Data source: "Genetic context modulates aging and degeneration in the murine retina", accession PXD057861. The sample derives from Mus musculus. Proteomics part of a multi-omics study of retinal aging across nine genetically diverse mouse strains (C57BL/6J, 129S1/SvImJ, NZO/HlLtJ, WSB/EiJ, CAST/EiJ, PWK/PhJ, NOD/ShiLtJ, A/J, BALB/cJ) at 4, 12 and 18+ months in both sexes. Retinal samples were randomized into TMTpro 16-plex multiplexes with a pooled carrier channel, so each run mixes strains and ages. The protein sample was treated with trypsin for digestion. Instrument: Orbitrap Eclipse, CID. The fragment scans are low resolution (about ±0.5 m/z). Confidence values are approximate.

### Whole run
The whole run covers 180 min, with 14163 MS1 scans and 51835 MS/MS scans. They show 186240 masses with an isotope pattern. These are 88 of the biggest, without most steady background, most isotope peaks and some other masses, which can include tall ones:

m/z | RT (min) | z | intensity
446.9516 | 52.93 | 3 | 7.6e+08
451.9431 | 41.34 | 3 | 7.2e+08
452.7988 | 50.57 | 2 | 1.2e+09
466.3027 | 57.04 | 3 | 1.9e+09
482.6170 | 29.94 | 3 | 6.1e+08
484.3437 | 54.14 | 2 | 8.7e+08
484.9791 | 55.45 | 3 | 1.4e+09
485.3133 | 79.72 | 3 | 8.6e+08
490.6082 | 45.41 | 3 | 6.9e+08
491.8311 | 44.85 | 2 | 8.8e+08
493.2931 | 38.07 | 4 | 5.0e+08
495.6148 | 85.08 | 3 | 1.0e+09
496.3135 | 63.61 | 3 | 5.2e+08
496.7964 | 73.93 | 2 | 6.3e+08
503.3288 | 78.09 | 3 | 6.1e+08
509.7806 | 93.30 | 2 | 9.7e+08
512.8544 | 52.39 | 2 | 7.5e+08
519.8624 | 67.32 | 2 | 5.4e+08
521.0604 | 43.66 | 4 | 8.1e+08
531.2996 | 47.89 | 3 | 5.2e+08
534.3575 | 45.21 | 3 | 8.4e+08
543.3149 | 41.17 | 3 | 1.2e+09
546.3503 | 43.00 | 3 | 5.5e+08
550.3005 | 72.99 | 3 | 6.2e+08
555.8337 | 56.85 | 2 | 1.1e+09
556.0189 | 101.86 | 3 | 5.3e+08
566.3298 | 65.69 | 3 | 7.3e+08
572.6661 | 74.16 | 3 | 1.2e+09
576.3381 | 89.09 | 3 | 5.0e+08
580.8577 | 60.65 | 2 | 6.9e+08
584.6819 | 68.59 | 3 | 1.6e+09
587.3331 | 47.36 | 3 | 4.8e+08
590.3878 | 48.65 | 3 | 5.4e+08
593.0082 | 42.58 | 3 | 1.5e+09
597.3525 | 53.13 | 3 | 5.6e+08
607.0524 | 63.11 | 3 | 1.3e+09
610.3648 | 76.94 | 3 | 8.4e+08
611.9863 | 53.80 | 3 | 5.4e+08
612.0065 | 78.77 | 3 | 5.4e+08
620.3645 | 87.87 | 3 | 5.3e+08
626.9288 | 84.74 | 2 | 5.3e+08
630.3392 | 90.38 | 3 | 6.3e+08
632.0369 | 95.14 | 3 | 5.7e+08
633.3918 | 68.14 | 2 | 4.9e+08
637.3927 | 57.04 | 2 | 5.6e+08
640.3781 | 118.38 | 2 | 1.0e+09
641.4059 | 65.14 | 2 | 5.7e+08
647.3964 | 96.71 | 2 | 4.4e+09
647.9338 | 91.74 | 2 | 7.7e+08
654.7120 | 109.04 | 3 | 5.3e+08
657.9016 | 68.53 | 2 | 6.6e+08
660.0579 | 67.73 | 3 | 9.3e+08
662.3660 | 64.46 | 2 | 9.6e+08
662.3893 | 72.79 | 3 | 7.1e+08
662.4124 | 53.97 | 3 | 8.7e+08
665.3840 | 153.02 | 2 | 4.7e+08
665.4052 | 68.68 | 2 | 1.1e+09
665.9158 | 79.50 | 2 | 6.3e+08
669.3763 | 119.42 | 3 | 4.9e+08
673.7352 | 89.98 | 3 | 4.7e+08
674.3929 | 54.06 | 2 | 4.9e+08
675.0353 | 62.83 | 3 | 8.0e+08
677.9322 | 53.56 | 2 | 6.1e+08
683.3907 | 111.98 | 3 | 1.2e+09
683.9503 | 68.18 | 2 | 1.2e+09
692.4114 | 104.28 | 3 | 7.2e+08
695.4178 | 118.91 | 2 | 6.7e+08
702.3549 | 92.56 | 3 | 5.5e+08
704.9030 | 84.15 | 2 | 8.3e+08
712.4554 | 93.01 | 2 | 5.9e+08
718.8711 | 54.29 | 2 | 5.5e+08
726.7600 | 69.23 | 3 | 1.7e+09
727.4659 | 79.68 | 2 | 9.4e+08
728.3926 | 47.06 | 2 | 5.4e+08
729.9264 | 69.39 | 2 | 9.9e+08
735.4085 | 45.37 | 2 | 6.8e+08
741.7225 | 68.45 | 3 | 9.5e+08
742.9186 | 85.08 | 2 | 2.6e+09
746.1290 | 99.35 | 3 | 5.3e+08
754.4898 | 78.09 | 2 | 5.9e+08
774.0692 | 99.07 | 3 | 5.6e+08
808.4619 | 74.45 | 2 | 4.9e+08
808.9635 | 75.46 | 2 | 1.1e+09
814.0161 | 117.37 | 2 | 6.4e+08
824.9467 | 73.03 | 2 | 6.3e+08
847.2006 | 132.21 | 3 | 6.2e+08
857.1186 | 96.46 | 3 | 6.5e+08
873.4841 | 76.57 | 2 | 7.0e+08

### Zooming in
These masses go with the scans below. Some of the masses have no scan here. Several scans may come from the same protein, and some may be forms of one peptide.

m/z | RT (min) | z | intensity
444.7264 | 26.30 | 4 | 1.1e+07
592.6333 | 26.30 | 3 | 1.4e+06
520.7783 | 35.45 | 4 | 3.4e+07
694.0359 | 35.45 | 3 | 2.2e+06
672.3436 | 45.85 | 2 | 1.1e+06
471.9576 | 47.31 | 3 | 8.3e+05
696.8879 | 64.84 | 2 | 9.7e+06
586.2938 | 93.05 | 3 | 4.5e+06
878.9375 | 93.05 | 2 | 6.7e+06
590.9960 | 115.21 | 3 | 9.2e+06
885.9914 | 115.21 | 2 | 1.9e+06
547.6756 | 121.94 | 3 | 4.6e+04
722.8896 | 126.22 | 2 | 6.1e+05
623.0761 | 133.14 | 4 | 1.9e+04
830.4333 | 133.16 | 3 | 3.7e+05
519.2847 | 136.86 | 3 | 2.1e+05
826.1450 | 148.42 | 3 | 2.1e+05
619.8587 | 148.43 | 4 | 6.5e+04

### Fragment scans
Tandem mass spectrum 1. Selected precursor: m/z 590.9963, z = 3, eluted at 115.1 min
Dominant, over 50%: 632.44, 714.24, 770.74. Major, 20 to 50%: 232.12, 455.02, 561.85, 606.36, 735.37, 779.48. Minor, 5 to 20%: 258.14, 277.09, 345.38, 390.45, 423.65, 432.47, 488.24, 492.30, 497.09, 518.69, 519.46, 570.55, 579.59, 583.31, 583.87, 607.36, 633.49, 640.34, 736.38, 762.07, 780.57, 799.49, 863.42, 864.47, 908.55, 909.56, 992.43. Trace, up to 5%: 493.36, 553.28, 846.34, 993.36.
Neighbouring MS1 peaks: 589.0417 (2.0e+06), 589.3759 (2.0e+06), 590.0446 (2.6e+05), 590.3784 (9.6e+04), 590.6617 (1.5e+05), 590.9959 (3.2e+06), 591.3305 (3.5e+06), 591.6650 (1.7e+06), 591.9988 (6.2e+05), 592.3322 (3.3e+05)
Explained peaks: 232.12 y2 +GR, 345.38 y3 +L, 492.30 y4 +F, 606.36 y5 +N, 735.37 y6 +E, 863.42 y7 +Q, 432.47 y7++, 992.43 y8 +E, 497.09 y8++, 570.55 y9++ +F, 632.44 b3 +(+304.21)-LTI, 779.48 b4 +F, 908.55 b5 +E, 455.02 b5++, 518.69 b6++ +Q, 583.31 b7++ +E, 640.34 b8++ +N, 714.24 b9++ +F, 770.74 b10++ +L, 846.34 y7-NH3, 390.45 b4++ or a1, 493.36 y4 isotope, 607.36 y5 isotope, 633.49 b3 isotope, 736.38 y6 isotope, 780.57 b4 isotope, 864.47 y7 isotope, 909.56 b5 isotope, 993.36 y8 isotope
Proposed peptides:
#1 (+304.21)-LTIFEQENFLGR (99%)
Source protein: Beta-crystallin A4 (Cryba4, Q9JJV0)

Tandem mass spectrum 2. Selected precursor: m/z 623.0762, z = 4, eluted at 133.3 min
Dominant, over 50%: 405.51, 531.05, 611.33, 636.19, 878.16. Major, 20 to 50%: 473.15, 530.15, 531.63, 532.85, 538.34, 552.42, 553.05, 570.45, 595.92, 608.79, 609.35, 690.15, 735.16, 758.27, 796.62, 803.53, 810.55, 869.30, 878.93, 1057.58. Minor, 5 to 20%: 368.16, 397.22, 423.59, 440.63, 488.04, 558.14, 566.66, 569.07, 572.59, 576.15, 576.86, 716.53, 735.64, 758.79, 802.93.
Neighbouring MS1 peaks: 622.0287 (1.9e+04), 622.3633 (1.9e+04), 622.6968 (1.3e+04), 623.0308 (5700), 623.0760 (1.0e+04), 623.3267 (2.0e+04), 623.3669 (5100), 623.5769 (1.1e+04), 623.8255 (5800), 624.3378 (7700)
Explained peaks: 473.15 y4, 636.19 y5 +Y, 735.16 y6 +V, 368.16 y6++, 758.27 y12++, 531.05 b2 +(+304.21)-LL, 690.15 b8++, 878.16 b11++ +NNF
Proposed peptides:
#1 (+304.21)-LLWEQELYNNFVYNSPR (90%)
Source protein: Actin nucleation-promoting factor WASL (Wasl, Q91YD9)

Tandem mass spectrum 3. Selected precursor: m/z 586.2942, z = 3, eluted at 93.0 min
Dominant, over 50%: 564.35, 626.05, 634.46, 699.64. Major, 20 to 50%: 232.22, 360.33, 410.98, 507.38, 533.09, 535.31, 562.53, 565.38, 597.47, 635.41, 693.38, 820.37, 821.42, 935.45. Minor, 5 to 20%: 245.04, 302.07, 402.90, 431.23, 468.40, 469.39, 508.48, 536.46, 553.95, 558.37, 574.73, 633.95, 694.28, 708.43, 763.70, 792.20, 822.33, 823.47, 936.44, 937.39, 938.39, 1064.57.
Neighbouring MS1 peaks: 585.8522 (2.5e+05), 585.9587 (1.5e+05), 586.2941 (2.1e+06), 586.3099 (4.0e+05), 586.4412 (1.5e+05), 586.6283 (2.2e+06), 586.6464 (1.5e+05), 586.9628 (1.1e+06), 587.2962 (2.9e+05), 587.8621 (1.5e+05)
Explained peaks: 232.22 y2 +GR, 360.33 y3 +Q, 564.35 y5 +GF, 693.38 y6 +E, 937.39 y8 +DE, 469.39 y8++, 562.53 y9++ +W, 535.31 b2 +(+304.21)-MV, 634.46 b3 +V, 820.37 b4 +W, 935.45 b5 +D, 468.40 b5++, 1064.57 b6 +E, 533.09 b6++, 597.47 b7++ +E, 626.05 b8++ +G, 699.64 b9++ +F, 763.70 b10++ +Q, 792.20 b11++ +G, 402.90 y7-H2O++, 507.38 y4 or a2, 565.38 y5 isotope, 635.41 b3 isotope, 694.28 y6 isotope, 936.44 b5 isotope, 938.39 y8 isotope
Proposed peptides:
#1 (+304.21)-MVVWDEEGFQGR (99%)
Source protein: Beta-crystallin A4 (Cryba4, Q9JJV0)

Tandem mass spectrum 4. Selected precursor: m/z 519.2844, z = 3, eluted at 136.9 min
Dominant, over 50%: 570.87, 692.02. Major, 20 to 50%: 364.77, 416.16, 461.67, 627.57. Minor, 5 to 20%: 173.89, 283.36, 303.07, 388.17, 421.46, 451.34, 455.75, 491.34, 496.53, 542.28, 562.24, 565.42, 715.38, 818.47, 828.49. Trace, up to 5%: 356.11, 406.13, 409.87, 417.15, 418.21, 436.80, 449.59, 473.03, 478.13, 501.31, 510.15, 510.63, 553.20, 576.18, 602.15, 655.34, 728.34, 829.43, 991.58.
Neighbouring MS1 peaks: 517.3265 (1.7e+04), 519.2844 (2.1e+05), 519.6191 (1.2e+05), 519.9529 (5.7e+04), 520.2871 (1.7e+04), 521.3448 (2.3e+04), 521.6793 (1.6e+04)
Explained peaks: 451.34 y1 +K(+304.21), 565.42 y2 +N, 283.36 y2++, 728.34 y3 +Y, 364.77 y3++, 421.46 y4++ +L, 478.13 y5++ +L, 542.28 y6++ +E, 570.87 y7++ +G, 627.57 y8++ +L, 692.02 y9++ +E, 173.89 b1 +(+42.01)-M, 303.07 b2 +E, 416.16 b3 +L, 473.03 b4 +G, 602.15 b5 +E, 715.38 b6 +L, 828.49 b7 +L, 991.58 b8 +Y, 496.53 b8++, 553.20 b9++ +N, 388.17 a3, 562.24 y7-H2O++ or y7-NH3++, 417.15 b3 isotope, 829.43 b7 isotope
Proposed peptides:
#1 (+42.01)-MELGELLYNK(+304.21) (99%)
Source protein: Dynactin subunit 5 (Dctn5, Q9QZB9)

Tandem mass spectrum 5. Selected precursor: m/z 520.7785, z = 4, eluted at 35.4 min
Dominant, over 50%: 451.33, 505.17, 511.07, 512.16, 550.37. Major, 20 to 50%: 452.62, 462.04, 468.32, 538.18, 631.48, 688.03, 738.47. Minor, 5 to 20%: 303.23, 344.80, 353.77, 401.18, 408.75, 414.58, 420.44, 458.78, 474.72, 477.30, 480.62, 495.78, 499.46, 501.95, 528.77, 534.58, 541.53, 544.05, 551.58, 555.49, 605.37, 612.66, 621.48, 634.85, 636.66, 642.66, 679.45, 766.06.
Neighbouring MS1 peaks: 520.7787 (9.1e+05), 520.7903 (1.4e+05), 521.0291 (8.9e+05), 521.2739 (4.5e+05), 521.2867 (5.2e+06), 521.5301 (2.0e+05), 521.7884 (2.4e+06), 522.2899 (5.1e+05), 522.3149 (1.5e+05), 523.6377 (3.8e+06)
Explained peaks: 451.33 y1 +K(+304.21), 550.37 y2 +V, 679.45 y3 +E, 420.44 y4++ +C(+57.02), 477.30 y5++ +N, 631.48 y8++ +NGH, 688.03 y9++ +I, 738.47 y10++ +T, 468.32 b1 +(+304.21)-Y, 605.37 b2 +H, 303.23 b2++, 353.77 b3++ +T, 495.78 b6++ +ING, 621.48 b8++ +HN, 766.06 b10++ +C(+57.02)E, 511.07 b10+++, 555.49 b7-H2O++
Proposed peptides:
#1 (+304.21)-YHTINGHNC(+57.02)EVK(+304.21) (99%)
Source protein: Heterogeneous nuclear ribonucleoprotein A3 (Hnrnpa3, Q8BG05)

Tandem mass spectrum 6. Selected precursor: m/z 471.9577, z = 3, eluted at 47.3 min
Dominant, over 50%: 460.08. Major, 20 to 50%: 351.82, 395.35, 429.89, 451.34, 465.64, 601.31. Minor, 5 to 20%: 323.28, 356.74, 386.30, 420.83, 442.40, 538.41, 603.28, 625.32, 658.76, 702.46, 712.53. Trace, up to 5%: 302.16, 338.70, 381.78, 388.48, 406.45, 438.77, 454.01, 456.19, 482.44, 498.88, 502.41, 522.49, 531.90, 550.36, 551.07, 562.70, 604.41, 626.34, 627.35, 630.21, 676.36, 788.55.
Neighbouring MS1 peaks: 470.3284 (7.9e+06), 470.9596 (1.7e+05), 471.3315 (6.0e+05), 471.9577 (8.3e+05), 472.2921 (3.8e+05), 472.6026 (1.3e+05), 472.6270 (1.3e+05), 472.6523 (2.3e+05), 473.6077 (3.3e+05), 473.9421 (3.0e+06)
Explained peaks: 451.34 y1 +K(+304.21), 538.41 y2 +S, 625.32 y3 +S, 712.53 y4 +S, 356.74 y4++, 406.45 y5++ +V, 603.28 b3 +(+304.21)-VQA, 702.46 b4 +V, 351.82 b4++, 395.35 b5++ +S, 429.89 b6-H2O++, 604.41 b3 isotope, 626.34 y3 isotope
Proposed peptides:
#1 (+304.21)-VQAVSSSK(+304.21) (98%)
Source protein: Histone H1.1 (H1-1, P43275)

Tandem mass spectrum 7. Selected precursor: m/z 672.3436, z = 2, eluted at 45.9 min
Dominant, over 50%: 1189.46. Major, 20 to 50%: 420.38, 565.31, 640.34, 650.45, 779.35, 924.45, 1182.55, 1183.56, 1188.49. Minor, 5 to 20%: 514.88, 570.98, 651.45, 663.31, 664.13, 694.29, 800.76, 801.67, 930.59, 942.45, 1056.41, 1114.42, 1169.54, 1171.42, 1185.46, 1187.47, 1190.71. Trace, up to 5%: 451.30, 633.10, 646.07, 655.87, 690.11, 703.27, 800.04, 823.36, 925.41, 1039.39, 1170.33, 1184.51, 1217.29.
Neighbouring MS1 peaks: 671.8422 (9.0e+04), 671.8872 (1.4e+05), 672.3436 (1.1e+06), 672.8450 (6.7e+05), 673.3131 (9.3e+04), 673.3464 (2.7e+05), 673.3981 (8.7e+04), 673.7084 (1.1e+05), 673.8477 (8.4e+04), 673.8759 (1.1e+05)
Explained peaks: 565.31 y4, 694.29 y5 +E, 823.36 y6 +E, 924.45 y7 +T, 420.38 b1 +(+304.21)-D, 650.45 b3 +TE, 779.35 b4 +E, 942.45 b5 +Y, 1056.41 b6 +N, 1169.54 b7 +L, 1039.39 b6-NH3, 663.31 precursor-H2O++, 651.45 b3 isotope, 925.41 y7 isotope
Proposed peptides:
#1 (+304.21)-DTEEYNLR (99%)
Source protein: Heterogeneous nuclear ribonucleoprotein A3 (Hnrnpa3, Q8BG05)

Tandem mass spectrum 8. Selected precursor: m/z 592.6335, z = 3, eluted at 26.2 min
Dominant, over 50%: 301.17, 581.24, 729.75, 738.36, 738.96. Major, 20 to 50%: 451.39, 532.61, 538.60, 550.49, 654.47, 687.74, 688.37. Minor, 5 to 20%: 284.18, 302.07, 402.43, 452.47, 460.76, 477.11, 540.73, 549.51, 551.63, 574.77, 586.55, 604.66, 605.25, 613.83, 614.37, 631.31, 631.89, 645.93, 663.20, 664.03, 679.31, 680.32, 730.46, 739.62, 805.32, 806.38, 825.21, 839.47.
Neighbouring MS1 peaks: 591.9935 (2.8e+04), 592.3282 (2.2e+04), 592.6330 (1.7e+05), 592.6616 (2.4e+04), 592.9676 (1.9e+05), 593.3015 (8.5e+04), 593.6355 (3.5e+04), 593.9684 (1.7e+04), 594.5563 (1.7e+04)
Relative to scan 5, this peptide measures about 304.21 Da lighter. Recurring here: scan 5's y1, y2, y8++ and y10++. Moved by the same mass, divided by the ion's charge: that scan's b2 to 301.17, b10++ to 613.83.
Explained peaks: 451.39 y1 +K(+304.21), 550.49 y2 +V, 839.47 y4 +C(+57.02)E, 574.77 y7++ +GHN, 631.31 y8++ +N, 738.36 y10++ +TI, 538.60 y11+++ +H, 301.17 b2 +YH, 549.51 b9++, 613.83 b10++ +E, 663.20 b11++ +V, 654.47 b11-H2O++, 452.47 y1 isotope, 551.63 y2 isotope
Proposed peptides:
#1 YHTINGHNC(+57.02)EVK(+304.21) (99%)
Source protein: Heterogeneous nuclear ribonucleoprotein A3 (Hnrnpa3, Q8BG05)

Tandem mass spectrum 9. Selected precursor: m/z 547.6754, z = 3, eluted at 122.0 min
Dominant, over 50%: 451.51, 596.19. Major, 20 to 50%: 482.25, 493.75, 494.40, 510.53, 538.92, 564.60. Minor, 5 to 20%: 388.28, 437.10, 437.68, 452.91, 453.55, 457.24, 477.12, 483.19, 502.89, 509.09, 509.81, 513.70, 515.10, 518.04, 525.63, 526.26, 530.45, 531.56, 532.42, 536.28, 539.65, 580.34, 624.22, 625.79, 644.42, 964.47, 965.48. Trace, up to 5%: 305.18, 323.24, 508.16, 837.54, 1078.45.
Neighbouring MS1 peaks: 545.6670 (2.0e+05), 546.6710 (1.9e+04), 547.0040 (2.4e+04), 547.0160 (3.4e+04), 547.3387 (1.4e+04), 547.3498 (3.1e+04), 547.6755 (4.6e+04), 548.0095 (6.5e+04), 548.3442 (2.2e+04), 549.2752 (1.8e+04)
Explained peaks: 451.51 y1 +K(+304.21), 564.60 y2 +L, 837.54 y4 +C(+57.02)L, 644.42 b3 +(+304.21)-LLL, 539.65 b6++ +C(+57.02)C(+57.02)L, 596.19 b7++ +L, 530.45 b6-H2O++
Proposed peptides:
#1 (+304.21)-LLLC(+57.02)C(+57.02)LLK(+304.21) (99%)
Source protein: E3 ubiquitin-protein ligase HERC2 (Herc2, Q4U2R1)

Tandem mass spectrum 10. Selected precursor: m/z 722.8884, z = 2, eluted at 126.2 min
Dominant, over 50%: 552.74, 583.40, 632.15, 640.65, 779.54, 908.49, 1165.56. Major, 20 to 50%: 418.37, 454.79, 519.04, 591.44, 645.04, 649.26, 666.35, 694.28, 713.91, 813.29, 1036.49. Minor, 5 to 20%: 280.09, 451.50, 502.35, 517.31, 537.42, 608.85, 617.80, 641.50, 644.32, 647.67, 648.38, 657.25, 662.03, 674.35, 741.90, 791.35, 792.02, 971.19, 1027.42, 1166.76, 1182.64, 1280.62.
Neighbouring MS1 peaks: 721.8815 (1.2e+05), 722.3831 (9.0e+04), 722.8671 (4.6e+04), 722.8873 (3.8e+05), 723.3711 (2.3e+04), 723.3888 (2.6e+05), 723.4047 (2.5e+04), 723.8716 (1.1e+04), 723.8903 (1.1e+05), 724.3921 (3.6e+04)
Relative to scan 1, this peptide measures about 326.20 Da lighter. Recurring here: that scan's b3, b4 and b5. Shifted by that mass: scan 1's y5 to 280.09 (y2 here), y7 to 537.42 (y4 here), y8 to 666.35 (y5 here).
Explained peaks: 280.09 y2 +NF, 537.42 y4 +QE, 666.35 y5 +E, 813.29 y6 +F, 1027.42 y8 +TI, 418.37 b1 +(+304.21)-L, 632.15 b3 +TI, 779.54 b4 +F, 908.49 b5 +E, 1036.49 b6 +Q, 1165.56 b7 +E, 649.26 y5-NH3, 713.91 precursor-H2O++, 1166.76 b7 isotope
Proposed peptides:
#1 (+304.21)-LTIFEQENF (99%)
Source protein: Beta-crystallin A4 (Cryba4, Q9JJV0)

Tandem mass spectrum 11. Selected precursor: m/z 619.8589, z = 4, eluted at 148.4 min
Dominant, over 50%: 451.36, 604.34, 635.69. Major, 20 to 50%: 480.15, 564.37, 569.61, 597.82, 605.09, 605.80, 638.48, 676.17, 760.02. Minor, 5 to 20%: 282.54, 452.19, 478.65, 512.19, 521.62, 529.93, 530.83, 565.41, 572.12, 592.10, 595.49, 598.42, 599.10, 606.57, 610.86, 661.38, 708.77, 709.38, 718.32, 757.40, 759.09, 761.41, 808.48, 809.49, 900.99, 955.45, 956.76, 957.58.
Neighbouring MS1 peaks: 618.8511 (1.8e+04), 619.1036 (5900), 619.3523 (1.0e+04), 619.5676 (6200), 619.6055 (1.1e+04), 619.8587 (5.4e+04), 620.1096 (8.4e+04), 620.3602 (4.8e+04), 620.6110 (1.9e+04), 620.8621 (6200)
Explained peaks: 451.36 y1 +K(+304.21), 564.37 y2 +L, 530.83 y7++, 661.38 y9++ +LF, 718.32 y10++ +N, 761.41 y11++ +S, 808.48 b5, 955.45 b6 +F, 635.69 b9++ +SNL, 595.49 y8-H2O++, 604.34 b3 or y8++, 452.19 y1 isotope, 565.41 y2 isotope, 809.49 b5 isotope
Proposed peptides:
#1 (+304.21)-IADFGFSNLFTPGQLLK(+304.21) (99%)
Source protein: Serine/threonine-protein kinase SIK3 (Sik3, Q6P4S6)

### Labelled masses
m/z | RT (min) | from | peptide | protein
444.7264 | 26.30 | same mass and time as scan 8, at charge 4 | YHTINGHNC(+57.02)EVK(+304.21) | Hnrnpa3
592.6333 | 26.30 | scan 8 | YHTINGHNC(+57.02)EVK(+304.21) | Hnrnpa3
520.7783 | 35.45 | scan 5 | (+304.21)-YHTINGHNC(+57.02)EVK(+304.21) | Hnrnpa3
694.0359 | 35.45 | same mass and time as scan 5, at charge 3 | (+304.21)-YHTINGHNC(+57.02)EVK(+304.21) | Hnrnpa3
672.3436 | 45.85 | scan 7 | (+304.21)-DTEEYNLR | Hnrnpa3
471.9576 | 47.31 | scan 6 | (+304.21)-VQAVSSSK(+304.21) | H1-1
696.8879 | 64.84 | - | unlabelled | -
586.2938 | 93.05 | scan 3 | (+304.21)-MVVWDEEGFQGR | Cryba4
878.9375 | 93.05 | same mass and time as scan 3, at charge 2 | (+304.21)-MVVWDEEGFQGR | Cryba4
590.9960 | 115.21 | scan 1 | (+304.21)-LTIFEQENFLGR | Cryba4
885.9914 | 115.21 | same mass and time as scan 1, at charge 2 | (+304.21)-LTIFEQENFLGR | Cryba4
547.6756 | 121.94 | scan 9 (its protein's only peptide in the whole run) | (+304.21)-LLLC(+57.02)C(+57.02)LLK(+304.21) | Herc2 (rests on one peptide)
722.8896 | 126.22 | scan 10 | (+304.21)-LTIFEQENF | Cryba4
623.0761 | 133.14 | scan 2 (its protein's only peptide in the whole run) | (+304.21)-LLWEQELYNNFVYNSPR | Wasl (rests on one peptide)
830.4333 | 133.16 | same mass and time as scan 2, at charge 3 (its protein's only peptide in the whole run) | (+304.21)-LLWEQELYNNFVYNSPR | Wasl (rests on one peptide)
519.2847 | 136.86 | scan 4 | (+42.01)-MELGELLYNK(+304.21) | Dctn5
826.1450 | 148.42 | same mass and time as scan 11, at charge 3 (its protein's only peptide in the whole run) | (+304.21)-IADFGFSNLFTPGQLLK(+304.21) | Sik3 (rests on one peptide)
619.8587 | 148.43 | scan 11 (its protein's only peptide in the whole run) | (+304.21)-IADFGFSNLFTPGQLLK(+304.21) | Sik3 (rests on one peptide)

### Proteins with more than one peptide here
- Scans 1, 3 and 10: 3 peptides of Beta-crystallin A4 (Cryba4, Q9JJV0). These scans cover residues 14-25 and 107-118 of its 196 residues.
- Scans 5, 7 and 8: 2 peptides of Heterogeneous nuclear ribonucleoprotein A3 (Hnrnpa3, Q8BG05). These scans cover residues 136-143 and 188-199 of its 379 residues.